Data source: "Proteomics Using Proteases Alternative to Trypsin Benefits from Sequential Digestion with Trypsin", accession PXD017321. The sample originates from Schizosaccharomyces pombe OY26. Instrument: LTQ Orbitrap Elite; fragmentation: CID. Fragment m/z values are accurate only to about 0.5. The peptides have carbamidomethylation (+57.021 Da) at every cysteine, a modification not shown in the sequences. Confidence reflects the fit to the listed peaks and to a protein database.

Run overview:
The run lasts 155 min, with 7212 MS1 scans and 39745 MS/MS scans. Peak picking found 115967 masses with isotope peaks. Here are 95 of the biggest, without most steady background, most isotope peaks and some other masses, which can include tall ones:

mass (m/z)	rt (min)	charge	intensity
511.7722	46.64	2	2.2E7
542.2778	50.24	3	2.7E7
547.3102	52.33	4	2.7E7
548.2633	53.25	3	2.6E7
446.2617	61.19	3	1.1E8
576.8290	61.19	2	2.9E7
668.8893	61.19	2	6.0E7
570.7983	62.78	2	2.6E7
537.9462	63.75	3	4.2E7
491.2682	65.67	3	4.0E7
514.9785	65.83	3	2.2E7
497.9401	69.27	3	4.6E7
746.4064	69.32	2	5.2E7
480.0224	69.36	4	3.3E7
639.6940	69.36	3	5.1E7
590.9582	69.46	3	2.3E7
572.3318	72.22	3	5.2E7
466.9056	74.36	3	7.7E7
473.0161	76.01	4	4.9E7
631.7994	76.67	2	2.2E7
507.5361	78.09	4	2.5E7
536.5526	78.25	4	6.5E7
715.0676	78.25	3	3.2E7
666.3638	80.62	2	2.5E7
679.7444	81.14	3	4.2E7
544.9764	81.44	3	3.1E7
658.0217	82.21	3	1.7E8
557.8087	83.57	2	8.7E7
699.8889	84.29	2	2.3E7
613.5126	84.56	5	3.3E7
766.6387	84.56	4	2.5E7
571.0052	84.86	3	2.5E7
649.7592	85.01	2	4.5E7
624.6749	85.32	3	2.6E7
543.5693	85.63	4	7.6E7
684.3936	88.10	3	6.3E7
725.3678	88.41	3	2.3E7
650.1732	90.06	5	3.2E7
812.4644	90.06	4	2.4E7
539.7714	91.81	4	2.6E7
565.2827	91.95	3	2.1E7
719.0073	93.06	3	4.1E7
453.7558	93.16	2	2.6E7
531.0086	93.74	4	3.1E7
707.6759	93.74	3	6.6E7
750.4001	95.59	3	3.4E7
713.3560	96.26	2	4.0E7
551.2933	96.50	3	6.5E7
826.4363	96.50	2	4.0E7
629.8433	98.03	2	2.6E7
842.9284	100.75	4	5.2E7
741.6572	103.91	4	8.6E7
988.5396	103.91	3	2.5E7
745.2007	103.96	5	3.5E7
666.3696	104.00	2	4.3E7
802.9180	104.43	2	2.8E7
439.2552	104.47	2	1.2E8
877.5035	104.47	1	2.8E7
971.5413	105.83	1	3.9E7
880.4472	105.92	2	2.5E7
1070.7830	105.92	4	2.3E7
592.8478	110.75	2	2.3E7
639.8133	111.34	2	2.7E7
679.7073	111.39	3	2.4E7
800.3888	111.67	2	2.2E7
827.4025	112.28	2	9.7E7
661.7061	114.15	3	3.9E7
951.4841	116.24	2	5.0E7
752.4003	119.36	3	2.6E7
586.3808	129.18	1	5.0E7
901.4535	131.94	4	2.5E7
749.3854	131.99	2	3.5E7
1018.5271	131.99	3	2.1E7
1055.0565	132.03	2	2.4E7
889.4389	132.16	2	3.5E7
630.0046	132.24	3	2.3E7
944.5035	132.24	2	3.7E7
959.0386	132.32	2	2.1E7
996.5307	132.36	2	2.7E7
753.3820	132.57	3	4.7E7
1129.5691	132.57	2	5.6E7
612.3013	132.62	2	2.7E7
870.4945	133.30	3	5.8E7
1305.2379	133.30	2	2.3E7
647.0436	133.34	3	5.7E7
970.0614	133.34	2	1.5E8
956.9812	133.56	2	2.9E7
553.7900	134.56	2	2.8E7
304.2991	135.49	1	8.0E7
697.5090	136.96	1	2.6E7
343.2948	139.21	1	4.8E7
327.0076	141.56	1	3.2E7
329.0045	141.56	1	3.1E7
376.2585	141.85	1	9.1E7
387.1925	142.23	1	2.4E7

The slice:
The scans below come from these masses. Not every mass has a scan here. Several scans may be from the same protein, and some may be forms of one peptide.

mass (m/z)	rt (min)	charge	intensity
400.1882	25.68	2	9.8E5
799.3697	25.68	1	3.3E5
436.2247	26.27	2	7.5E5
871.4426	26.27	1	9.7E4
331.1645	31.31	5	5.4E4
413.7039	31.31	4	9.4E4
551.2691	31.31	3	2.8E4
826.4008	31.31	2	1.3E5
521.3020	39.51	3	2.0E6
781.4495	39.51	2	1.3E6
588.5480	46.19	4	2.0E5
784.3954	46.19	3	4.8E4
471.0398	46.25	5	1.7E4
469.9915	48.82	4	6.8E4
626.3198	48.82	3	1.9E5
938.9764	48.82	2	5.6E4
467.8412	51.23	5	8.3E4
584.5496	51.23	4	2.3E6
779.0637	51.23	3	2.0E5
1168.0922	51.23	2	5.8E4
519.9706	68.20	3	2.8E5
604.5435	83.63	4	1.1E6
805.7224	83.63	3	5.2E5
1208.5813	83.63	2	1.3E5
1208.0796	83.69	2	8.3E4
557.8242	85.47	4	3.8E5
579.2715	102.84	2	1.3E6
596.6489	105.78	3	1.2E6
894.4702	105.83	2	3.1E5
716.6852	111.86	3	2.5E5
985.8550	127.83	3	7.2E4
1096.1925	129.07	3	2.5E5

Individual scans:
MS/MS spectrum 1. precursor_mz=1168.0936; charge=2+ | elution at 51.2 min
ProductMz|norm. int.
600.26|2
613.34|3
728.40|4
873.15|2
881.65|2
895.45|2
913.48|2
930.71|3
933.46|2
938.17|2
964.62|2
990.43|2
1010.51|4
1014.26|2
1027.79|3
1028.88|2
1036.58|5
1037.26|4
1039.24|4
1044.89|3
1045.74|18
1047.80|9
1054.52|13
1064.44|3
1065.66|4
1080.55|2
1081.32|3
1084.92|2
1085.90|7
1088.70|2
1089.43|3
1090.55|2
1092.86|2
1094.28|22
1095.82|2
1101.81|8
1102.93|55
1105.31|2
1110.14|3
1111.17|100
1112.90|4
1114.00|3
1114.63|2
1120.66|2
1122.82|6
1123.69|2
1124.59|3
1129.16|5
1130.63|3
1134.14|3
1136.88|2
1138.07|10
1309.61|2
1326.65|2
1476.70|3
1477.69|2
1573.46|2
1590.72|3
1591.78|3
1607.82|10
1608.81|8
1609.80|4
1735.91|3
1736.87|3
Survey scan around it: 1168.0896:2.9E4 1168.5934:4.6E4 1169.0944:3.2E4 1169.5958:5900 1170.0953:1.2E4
Fragment annotation: 933.46 y_8, 1064.44 y_9, 1607.82 y_14, 1735.91 y_15, 1054.52 y_18++, 728.40 b_6, 1124.59 b_10, 1102.93 b_19++, 1590.72 y_14-NH3, 1101.81 y_19-H2O++, 1591.78 y_14-NH3 iso1, 1608.81 y_14 iso1, 1736.87 y_15 iso1
Call: DLSQRKPANNFMATQRCGKL (0.90)

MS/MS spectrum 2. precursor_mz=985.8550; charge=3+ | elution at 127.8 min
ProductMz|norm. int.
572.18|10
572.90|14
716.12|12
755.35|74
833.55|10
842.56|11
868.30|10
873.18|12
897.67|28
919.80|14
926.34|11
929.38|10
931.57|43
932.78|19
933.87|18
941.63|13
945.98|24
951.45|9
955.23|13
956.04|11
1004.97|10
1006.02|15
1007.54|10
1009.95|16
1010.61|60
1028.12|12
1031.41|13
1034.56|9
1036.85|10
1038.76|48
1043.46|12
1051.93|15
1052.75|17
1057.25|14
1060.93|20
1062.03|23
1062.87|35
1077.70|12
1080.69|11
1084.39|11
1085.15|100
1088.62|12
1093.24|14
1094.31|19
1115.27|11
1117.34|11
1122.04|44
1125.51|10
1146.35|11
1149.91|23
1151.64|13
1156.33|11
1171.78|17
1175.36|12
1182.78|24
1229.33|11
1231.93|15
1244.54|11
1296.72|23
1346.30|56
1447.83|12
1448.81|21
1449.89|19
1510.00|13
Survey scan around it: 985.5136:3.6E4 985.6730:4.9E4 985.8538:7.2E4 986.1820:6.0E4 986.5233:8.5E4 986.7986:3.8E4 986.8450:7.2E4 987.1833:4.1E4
Fragment annotation: no ion series assigned
Call: no reliable match

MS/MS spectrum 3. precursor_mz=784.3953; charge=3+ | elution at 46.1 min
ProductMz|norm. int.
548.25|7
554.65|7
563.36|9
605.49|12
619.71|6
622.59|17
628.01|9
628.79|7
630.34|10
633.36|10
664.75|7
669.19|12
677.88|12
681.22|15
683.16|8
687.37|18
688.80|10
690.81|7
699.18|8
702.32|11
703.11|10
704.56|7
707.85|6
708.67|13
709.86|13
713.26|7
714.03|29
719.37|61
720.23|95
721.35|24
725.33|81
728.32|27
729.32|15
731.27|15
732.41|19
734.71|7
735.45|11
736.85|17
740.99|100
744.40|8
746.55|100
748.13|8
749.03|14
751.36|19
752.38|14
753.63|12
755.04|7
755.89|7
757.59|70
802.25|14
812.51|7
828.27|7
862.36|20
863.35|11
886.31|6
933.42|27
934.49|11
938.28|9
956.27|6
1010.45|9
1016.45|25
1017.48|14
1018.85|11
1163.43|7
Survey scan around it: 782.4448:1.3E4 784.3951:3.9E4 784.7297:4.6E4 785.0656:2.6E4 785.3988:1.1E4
Fragment annotation: 633.36 y_5, 862.36 y_7, 933.42 y_8, 812.51 y_14++, 1018.85 y_17++, 1010.45 b_9, 709.86 b_12++, 938.28 b_16++, 740.99 b_19+++, 744.40 y_6-NH3, 719.37 y_12-H2O++, 728.32 b_6 or y_12++, 863.35 y_7 iso1, 934.49 y_8 iso1
Call: DLSQRKPANNFM(ox)ATQRCGKL (0.90)

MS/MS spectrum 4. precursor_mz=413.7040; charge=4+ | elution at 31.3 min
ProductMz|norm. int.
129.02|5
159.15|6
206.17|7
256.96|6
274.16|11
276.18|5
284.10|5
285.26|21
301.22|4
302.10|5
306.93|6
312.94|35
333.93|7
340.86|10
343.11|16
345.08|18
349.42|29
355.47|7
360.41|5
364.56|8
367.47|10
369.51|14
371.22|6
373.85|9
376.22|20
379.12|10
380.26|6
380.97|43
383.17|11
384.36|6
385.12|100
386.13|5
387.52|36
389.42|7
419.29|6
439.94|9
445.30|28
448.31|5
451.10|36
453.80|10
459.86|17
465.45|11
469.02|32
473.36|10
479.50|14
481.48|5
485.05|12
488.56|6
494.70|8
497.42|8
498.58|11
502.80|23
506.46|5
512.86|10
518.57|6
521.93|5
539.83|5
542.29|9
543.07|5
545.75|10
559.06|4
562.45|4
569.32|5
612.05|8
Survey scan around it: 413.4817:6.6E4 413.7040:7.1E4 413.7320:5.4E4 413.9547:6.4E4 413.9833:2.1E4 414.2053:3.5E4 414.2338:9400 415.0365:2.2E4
Fragment annotation: 274.16 y_2, 569.32 y_5, 469.02 y_8++, 312.94 y_8+++, 451.10 y_12+++, 302.10 b_2, 485.05 b_8++, 542.29 b_9++, 380.97 b_10+++, 284.10 b_2-H2O, 285.26 y_5++ or b_7+++, 159.15 W immonium
Call: DWKASKHDDGTHRV (0.99)

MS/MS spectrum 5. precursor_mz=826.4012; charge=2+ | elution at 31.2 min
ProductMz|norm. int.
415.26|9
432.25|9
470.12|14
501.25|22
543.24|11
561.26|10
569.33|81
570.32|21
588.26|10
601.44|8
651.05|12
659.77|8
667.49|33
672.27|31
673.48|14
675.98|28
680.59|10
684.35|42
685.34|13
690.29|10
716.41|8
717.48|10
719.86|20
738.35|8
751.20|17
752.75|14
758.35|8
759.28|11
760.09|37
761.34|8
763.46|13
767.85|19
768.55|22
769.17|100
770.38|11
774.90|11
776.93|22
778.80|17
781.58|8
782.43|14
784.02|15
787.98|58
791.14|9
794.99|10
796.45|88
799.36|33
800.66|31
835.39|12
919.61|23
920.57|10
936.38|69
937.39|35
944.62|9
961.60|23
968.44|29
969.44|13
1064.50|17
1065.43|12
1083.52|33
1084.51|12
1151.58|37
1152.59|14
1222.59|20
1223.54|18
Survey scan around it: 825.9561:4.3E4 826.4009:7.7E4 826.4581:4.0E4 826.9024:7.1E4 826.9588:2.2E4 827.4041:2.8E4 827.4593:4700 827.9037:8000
Fragment annotation: 569.33 y_5, 684.35 y_6, 799.36 y_7, 936.38 y_8, 1064.50 y_9, 1151.58 y_10, 1222.59 y_11, 675.98 y_12++, 769.17 y_13++, 501.25 b_4, 588.26 b_5, 716.41 b_6, 968.44 b_8, 1083.52 b_9, 835.39 b_7-H2O, 685.34 y_6 iso1, 937.39 y_8 iso1, 969.44 b_8 iso1, 1084.51 b_9 iso1, 1152.59 y_10 iso1
Call: DWKASKHDDGTHRV (0.99)

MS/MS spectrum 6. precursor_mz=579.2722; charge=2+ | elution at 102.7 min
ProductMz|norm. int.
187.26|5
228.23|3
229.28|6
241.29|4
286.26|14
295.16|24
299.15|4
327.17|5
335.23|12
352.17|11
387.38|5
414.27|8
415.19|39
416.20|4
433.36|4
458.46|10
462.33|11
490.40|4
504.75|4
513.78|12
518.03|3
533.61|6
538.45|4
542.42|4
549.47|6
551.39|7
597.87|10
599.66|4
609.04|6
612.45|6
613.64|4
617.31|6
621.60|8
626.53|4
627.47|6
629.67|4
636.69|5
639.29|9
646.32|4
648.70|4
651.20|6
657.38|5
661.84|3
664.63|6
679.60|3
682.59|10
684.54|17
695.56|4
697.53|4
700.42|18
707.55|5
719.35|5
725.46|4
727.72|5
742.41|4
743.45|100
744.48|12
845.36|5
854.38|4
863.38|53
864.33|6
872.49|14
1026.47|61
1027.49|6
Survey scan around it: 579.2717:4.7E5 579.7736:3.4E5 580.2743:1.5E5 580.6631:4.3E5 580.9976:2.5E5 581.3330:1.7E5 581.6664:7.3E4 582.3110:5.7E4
Fragment annotation: 295.16 y_2, 458.46 y_3, 646.32 y_5, 743.45 y_6, 872.49 y_7, 187.26 b_2, 286.26 b_3, 415.19 b_4, 700.42 b_7, 863.38 b_8, 1026.47 b_9, 725.46 y_6-H2O, 854.38 y_7-H2O, 845.36 b_8-H2O, 416.20 b_4 iso1, 744.48 y_6 iso1, 864.33 b_8 iso1, 1027.49 b_9 iso1
Call: DAVEPSTYYI (0.99)

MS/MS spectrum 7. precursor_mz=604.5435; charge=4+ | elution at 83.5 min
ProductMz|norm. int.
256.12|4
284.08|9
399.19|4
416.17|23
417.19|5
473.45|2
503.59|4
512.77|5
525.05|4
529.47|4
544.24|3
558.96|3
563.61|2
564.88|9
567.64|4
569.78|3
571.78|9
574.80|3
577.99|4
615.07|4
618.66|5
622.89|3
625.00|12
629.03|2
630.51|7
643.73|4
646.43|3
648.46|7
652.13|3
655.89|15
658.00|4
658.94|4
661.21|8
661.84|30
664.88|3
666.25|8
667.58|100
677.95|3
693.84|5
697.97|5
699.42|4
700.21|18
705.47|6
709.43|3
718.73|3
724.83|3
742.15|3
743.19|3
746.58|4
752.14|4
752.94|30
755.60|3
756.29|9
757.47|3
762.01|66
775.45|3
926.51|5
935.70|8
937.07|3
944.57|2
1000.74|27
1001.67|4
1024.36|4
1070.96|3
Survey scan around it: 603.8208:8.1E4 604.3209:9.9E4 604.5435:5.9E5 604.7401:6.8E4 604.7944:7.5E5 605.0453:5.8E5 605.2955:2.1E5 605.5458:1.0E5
Fragment annotation: 544.24 y_4, 1024.36 b_8, 625.00 b_16+++, 762.01 b_19+++, 416.17 y_3 or b_3, 667.58 y_17+++ or b_17+++, 1000.74 y_17++ or b_17++
Call: DYHIWHTAPSTGKTYLQPWN (0.90)

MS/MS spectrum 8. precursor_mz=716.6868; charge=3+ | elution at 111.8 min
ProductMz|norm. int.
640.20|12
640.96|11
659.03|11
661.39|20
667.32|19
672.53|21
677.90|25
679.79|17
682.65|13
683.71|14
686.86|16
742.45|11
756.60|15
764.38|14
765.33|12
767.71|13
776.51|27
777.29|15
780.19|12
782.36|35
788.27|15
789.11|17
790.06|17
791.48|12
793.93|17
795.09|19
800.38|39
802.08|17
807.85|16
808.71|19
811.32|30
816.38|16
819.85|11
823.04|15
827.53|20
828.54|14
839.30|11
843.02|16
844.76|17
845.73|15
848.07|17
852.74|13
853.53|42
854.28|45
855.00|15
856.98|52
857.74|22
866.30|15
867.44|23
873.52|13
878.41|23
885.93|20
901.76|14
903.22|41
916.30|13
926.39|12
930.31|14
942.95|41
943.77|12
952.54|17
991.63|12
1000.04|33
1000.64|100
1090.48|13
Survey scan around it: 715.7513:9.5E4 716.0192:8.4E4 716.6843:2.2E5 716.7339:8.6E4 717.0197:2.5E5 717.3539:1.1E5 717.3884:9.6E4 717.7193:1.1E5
Fragment annotation: 930.31 y_8, 873.52 y_15++, 952.54 y_17++, 1090.48 b_10, 856.98 b_15++, 942.95 b_17++, 1000.04 b_18++, 800.38 b_14++ or y_14++
Call: DEGTFLRTGLKFAYIGDNM (0.99)

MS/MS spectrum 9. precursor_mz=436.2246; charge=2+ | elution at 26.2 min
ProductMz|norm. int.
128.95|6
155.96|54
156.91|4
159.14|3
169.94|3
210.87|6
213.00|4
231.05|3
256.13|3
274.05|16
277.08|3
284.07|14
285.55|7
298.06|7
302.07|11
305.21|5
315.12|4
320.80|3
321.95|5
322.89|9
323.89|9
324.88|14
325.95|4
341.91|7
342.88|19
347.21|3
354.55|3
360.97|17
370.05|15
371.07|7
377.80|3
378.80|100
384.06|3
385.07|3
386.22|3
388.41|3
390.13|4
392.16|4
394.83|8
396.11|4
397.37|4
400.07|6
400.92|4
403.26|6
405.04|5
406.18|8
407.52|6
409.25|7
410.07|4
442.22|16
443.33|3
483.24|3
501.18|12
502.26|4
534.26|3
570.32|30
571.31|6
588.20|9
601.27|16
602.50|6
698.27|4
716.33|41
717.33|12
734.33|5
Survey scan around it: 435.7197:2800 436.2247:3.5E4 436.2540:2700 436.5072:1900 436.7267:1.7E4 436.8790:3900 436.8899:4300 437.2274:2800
Compared with scan 5, the neutral mass is about 780.35 Da lighter. Recurring here: that scan's b_4, b_5 and b_6. Shifted by that mass, divided by the ion's charge: scan 5's y_8 to 155.96 (y_1 here), y_11 to 442.22 (y_4 here), y_13++ to 378.80 (y_6++ here).
Fragment annotation: 155.96 y_1, 442.22 y_4, 570.32 y_5, 378.80 y_6++, 302.07 b_2, 501.18 b_4, 588.20 b_5, 716.33 b_6, 483.24 b_4-H2O, 698.27 b_6-H2O, 274.05 a_2, 284.07 b_2-H2O or y_2, 443.33 y_4 iso1, 502.26 b_4 iso1, 571.31 y_5 iso1, 717.33 b_6 iso1
Call: DWKASKH (0.99)

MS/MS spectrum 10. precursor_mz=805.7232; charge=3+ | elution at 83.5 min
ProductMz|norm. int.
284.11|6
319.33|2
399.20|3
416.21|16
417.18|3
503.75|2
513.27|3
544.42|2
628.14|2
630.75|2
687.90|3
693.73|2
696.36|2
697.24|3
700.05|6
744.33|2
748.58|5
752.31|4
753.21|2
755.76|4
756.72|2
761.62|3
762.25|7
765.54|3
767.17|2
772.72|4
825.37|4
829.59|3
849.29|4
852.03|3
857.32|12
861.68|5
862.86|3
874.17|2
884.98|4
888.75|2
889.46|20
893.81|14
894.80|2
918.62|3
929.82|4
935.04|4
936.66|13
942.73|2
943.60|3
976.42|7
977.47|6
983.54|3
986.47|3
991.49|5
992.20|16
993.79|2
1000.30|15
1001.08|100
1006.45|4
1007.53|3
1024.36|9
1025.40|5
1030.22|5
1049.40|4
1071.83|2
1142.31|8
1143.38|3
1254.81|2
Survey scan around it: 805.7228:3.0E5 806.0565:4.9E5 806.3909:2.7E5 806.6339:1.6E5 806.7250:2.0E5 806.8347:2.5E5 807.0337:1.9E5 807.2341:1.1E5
Fragment annotation: 696.36 y_12++, 1024.36 b_8, 936.66 b_16++, 697.24 b_5-H2O, 1006.45 b_8-H2O, 416.21 y_3 or b_3, 1000.30 y_17++ or b_17++, 1025.40 b_8 iso1
Call: DYHIWHTAPSTGKTYLQPWN (0.90)

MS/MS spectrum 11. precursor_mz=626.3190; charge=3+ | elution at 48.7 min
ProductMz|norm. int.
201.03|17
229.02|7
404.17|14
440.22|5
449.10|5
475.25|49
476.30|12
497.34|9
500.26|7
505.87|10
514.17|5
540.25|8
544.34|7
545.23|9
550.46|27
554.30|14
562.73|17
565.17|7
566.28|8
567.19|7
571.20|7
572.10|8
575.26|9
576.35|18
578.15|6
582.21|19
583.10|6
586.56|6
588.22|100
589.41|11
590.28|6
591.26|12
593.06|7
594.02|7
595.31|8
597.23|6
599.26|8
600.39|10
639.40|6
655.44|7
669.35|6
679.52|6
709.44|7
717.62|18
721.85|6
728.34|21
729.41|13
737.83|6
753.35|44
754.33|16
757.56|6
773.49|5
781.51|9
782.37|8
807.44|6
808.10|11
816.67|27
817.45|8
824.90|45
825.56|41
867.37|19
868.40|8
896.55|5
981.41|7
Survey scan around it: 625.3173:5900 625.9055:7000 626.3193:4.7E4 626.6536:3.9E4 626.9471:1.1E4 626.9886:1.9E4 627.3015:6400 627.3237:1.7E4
Against scan 1, this peptide measures about 458.24 Da lighter. Recurring here: that scan's b_6. Shifted by that mass, divided by the ion's charge: scan 1's y_8 to 475.25 (y_4 here), y_18++ to 824.90 (y_14++ here).
Fragment annotation: 404.17 y_3, 475.25 y_4, 753.35 y_6, 867.37 y_7, 981.41 y_8, 575.26 y_10++, 639.40 y_11++, 717.62 y_12++, 781.51 y_13++, 824.90 y_14++, 550.46 y_14+++, 229.02 b_2, 600.39 b_5, 728.34 b_6, 896.55 b_8, 505.87 b_9++, 562.73 b_10++, 807.44 b_7-H2O, 201.03 a_2, 582.21 b_5-H2O or y_15-H2O+++, 588.22 y_15+++ or y_5-H2O, 476.30 y_4 iso1, 729.41 b_6 iso1, 754.33 y_6 iso1, 868.40 y_7 iso1
Call: DLSQRKPANNFMATQR (0.99)

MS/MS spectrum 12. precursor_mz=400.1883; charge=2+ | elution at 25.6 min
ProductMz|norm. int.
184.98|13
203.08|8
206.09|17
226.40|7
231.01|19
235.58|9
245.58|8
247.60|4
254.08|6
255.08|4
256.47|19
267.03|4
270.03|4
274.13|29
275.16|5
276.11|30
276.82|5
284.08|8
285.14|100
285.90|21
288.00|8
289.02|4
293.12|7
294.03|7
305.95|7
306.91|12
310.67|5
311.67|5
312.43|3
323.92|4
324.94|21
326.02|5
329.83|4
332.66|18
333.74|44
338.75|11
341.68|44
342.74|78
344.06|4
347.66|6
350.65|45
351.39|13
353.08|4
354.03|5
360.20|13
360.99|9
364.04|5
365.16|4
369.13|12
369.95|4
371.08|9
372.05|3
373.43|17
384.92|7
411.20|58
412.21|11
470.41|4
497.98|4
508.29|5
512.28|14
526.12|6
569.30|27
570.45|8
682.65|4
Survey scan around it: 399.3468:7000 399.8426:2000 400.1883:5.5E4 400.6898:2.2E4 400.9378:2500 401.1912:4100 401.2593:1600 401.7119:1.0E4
Compared with scan 5, the neutral mass is about 852.43 Da lighter. The peaks in common include that scan's y_5. Shifted by that mass, divided by the ion's charge: that scan's b_9 to 231.01 (b_2 here), y_13++ to 342.74 (y_6++ here).
Fragment annotation: 274.13 y_2, 411.20 y_3, 512.28 y_4, 569.30 y_5, 285.14 y_5++, 342.74 y_6++, 231.01 b_2, 288.00 b_3, 526.12 b_5, 341.68 b_6++, 270.03 b_3-H2O, 371.08 b_4-H2O, 203.08 a_2, 412.21 y_3 iso1, 570.45 y_5 iso1
Call: DDGTHRV (0.99)

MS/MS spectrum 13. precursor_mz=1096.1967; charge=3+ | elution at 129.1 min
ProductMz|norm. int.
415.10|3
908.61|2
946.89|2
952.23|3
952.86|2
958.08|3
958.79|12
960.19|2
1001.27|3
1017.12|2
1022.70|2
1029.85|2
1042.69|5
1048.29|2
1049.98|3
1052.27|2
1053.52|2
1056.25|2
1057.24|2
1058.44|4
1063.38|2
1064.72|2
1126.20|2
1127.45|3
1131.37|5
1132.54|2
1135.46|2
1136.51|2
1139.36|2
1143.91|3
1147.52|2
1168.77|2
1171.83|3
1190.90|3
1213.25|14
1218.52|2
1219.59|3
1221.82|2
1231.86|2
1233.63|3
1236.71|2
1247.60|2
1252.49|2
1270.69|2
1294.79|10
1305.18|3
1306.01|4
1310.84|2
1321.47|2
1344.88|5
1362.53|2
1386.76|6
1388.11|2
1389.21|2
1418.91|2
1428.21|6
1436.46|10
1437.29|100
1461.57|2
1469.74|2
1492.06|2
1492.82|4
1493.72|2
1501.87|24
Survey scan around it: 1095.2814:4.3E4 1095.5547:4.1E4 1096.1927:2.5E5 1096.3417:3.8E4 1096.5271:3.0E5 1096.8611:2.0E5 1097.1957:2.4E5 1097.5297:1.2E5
Fragment annotation: 1131.37 y_20++, 1344.88 y_23++, 1436.46 y_25++, 1001.27 y_26+++, 415.10 b_4, 1139.36 b_10, 1029.85 b_18++
Call: DAVEPSTYYIDEGTFLRTGLKFAYIGDNM (0.90)

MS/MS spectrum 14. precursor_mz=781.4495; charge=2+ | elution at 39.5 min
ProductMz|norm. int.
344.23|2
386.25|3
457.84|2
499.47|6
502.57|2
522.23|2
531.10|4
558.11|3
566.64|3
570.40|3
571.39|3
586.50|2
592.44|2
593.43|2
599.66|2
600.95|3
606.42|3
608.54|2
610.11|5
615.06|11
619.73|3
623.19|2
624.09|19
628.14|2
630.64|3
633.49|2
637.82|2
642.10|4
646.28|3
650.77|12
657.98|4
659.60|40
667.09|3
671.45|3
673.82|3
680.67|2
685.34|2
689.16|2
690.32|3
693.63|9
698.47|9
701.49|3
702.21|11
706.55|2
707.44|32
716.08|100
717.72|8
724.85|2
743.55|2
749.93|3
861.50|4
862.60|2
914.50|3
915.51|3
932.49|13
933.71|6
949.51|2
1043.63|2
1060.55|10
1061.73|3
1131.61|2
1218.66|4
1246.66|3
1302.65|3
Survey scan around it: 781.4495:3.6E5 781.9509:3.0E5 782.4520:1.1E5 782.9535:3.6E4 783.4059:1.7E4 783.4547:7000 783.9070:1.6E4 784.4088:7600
Fragment annotation: 701.49 y_7, 1131.61 y_11, 717.72 y_14++, 344.23 b_3, 646.28 b_6, 861.50 b_8, 932.49 b_9, 1060.55 b_10, 1246.66 b_12, 624.09 b_12++, 659.60 b_13++, 716.08 b_14++, 914.50 b_9-H2O, 1043.63 b_10-NH3, 615.06 b_12-H2O++, 862.60 b_8 iso1, 1061.73 b_10 iso1
Call: KSKSNTNTAKSVAIL (0.99)

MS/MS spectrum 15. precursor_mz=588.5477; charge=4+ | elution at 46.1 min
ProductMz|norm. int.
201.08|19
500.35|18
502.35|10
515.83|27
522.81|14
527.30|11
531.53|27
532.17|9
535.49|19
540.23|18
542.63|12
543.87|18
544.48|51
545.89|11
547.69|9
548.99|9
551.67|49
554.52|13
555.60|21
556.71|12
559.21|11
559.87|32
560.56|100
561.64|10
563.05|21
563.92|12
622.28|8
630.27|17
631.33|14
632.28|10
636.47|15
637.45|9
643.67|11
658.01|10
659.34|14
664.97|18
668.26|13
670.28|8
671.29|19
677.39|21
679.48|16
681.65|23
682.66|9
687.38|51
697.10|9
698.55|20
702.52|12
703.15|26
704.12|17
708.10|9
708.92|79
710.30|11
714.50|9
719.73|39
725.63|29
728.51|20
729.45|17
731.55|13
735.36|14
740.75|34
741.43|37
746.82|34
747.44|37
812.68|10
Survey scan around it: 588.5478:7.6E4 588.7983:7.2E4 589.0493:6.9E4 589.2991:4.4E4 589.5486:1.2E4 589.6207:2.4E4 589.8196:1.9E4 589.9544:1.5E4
Fragment annotation: 671.29 y_11++, 812.68 y_14++, 563.05 b_10++, 636.47 b_11++, 740.75 b_19+++, 201.08 a_2, 710.30 b_6-H2O or b_12++, 728.51 y_12++ or b_6
Call: DLSQRKPANNFM(ox)ATQRCGKL (0.90)

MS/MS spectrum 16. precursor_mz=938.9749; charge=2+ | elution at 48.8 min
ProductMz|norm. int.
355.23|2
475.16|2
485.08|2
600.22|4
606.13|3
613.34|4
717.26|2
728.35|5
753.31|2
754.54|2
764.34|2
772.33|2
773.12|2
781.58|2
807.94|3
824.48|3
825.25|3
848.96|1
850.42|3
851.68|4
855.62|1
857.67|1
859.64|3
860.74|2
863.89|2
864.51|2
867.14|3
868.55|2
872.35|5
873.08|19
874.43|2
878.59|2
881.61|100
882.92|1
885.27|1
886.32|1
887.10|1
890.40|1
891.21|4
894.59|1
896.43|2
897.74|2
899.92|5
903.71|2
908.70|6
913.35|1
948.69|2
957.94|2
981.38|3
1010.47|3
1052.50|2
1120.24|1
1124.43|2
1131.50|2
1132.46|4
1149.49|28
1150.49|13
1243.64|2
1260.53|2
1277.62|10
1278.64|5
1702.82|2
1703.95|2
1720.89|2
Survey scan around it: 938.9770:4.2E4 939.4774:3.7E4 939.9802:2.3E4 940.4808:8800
The same neutral mass as scan 11, at another charge and at about the same time. Shared peaks include that scan's b_5, b_6, b_8, y_4, y_6, y_8, y_12++ and y_13++.
Fragment annotation: 475.16 y_4, 606.13 y_5, 753.31 y_6, 981.38 y_8, 1149.49 y_10, 1277.62 y_11, 717.26 y_12++, 781.58 y_13++, 881.61 y_15++, 600.22 b_5, 728.35 b_6, 896.43 b_8, 1010.47 b_9, 1702.82 b_15, 850.42 y_7-NH3, 1132.46 y_10-NH3, 1260.53 y_11-NH3, 872.35 y_15-H2O++, 1150.49 y_10 iso1, 1278.64 y_11 iso1, 1703.95 b_15 iso1
Call: DLSQRKPANNFMATQR (0.99)

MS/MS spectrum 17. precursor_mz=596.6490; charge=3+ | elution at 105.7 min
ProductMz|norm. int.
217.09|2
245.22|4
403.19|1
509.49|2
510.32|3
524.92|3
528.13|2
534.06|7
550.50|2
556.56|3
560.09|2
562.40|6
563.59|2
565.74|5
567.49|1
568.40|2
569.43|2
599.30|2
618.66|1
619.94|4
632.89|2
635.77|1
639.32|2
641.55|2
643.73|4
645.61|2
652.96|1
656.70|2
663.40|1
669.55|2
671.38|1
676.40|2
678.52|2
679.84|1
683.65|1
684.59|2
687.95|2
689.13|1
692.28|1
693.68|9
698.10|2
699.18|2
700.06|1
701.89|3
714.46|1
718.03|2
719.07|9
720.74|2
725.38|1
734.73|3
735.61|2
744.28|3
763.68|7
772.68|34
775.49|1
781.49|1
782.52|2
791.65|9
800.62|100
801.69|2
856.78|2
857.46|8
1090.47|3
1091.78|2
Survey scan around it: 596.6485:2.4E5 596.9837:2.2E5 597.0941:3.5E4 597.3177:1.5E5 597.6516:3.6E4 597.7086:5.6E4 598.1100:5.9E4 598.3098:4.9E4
Compared with scan 8, the neutral mass is about 360.11 Da lighter. The peaks in common include that scan's b_10. Shifted by that mass, divided by the ion's charge: that scan's y_15++ to 693.68 (y_12++ here), y_17++ to 772.68 (y_14++ here).
Fragment annotation: 619.94 y_11++, 693.68 y_12++, 744.28 y_13++, 772.68 y_14++, 245.22 b_2, 550.50 b_5, 1090.47 b_10, 719.07 b_13++, 800.62 b_14++, 684.59 y_12-H2O++, 763.68 y_14-H2O++, 217.09 a_2, 791.65 b_14-H2O++ or a_7
Call: DEGTFLRTGLKFAYIG (0.99)

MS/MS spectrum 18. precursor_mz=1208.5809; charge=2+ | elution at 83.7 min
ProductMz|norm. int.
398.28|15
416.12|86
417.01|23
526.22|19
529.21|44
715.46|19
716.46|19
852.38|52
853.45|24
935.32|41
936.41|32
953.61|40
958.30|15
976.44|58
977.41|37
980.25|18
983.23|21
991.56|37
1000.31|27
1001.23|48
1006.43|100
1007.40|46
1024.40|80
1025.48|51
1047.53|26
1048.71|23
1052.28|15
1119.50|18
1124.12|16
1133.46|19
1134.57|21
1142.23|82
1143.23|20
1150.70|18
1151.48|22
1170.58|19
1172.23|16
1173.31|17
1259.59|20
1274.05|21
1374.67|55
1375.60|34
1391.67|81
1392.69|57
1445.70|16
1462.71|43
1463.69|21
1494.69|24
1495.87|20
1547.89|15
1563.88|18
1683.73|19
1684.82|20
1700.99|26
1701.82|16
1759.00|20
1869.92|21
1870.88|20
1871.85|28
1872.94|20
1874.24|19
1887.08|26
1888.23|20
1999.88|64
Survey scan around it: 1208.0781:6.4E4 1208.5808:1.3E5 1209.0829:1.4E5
Fragment annotation: 1391.67 y_12, 1462.71 y_13, 1563.88 y_14, 1700.99 y_15, 1887.08 y_16, 1999.88 y_17, 1150.70 y_19++, 529.21 b_4, 715.46 b_5, 852.38 b_6, 1024.40 b_8, 1494.69 b_13, 1871.85 b_16, 1142.23 b_19++, 526.22 y_4-H2O, 1374.67 y_12-NH3, 1445.70 y_13-NH3, 1683.73 y_15-NH3, 1869.92 y_16-NH3, 935.32 b_7-H2O, 1006.43 b_8-H2O, 416.12 y_3 or b_3, 853.45 b_6 iso1, 1007.40 b_8-H2O iso1, 1025.48 b_8 iso1, 1375.60 y_12-NH3 iso1, 1392.69 y_12 iso1, 1463.69 y_13 iso1, 1495.87 b_13 iso1, 1684.82 y_15-NH3 iso1, 1701.82 y_15 iso1, 1870.88 y_16-NH3 iso1, 1872.94 b_16 iso1, 1888.23 y_16 iso1
Call: DYHIWHTAPSTGKTYLQPWN picked at isotope +1 (0.75) or DYHIWHTAPSTGKTYLQPWN(deam) (0.25)
The 1 Da shift has two readings: isotope or deamidation.

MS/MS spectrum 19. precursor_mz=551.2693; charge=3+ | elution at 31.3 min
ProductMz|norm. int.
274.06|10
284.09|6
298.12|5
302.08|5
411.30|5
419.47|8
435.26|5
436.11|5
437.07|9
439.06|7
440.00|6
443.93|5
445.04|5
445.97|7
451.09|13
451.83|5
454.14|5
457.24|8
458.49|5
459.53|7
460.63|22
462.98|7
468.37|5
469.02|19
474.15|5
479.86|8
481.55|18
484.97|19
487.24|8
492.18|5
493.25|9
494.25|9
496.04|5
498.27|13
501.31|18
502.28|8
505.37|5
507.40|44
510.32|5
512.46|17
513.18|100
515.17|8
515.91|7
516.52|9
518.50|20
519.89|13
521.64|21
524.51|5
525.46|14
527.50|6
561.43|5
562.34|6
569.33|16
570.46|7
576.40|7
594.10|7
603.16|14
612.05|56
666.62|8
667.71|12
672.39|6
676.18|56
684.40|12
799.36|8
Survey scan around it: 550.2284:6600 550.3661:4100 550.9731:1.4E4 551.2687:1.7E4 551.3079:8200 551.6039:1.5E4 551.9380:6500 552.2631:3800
The same neutral mass as scan 4, in a different charge state and at about the same time. Shared peaks include scan 4's b_2, b_8++, y_5, y_8++ and y_12+++.
Fragment annotation: 411.30 y_3, 569.33 y_5, 684.40 y_6, 799.36 y_7, 469.02 y_8++, 576.40 y_10++, 612.05 y_11++, 676.18 y_12++, 451.09 y_12+++, 513.18 y_13+++, 302.08 b_2, 501.31 b_4, 484.97 b_8++, 512.46 y_4 or b_13+++, 502.28 b_4 iso1, 570.46 y_5 iso1
Call: DWKASKHDDGTHRV (0.99)

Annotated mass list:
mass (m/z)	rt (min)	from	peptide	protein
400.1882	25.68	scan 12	DDGTHRV	but2
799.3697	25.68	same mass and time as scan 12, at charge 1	DDGTHRV	but2
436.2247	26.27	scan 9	DWKASKH	but2
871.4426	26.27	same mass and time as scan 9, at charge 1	DWKASKH	but2
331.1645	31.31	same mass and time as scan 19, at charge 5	DWKASKHDDGTHRV	but2
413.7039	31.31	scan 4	DWKASKHDDGTHRV	but2
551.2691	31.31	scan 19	DWKASKHDDGTHRV	but2
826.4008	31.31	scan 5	DWKASKHDDGTHRV	but2
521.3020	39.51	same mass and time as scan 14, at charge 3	KSKSNTNTAKSVAIL	but2
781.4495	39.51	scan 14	KSKSNTNTAKSVAIL	but2
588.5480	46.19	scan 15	DLSQRKPANNFM(ox)ATQRCGKL	but2
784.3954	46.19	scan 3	DLSQRKPANNFM(ox)ATQRCGKL	but2
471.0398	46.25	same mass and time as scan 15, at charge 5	DLSQRKPANNFM(ox)ATQRCGKL	but2
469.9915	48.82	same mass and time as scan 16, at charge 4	DLSQRKPANNFMATQR	but2
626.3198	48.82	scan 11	DLSQRKPANNFMATQR	but2
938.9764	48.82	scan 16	DLSQRKPANNFMATQR	but2
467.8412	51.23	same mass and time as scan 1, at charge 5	DLSQRKPANNFMATQRCGKL	but2
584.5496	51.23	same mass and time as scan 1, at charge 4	DLSQRKPANNFMATQRCGKL	but2
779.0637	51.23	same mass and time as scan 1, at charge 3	DLSQRKPANNFMATQRCGKL	but2
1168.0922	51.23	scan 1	DLSQRKPANNFMATQRCGKL	but2
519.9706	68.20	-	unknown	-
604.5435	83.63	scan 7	DYHIWHTAPSTGKTYLQPWN	but2
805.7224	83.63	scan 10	DYHIWHTAPSTGKTYLQPWN	but2
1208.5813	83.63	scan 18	DYHIWHTAPSTGKTYLQPWN picked at isotope +1 (uncertain)	but2
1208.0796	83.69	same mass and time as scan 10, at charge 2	DYHIWHTAPSTGKTYLQPWN	but2
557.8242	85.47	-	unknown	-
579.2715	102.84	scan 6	DAVEPSTYYI	but2
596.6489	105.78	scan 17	DEGTFLRTGLKFAYIG	but2
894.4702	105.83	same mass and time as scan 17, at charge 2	DEGTFLRTGLKFAYIG	but2
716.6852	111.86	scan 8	DEGTFLRTGLKFAYIGDNM	but2
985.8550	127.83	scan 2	unknown	-
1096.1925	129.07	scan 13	DAVEPSTYYIDEGTFLRTGLKFAYIGDNM	but2

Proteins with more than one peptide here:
- Scans 1, 3, 4, 5, 6, 7, 8, 9, 10, 11, 12, 13, 14, 15, 16, 17, 18 and 19: 11 peptides of Uba3-binding protein but2 (but2, P87167). These scans cover residues 31-45, 66-114 and 123-156 of its 390 residues.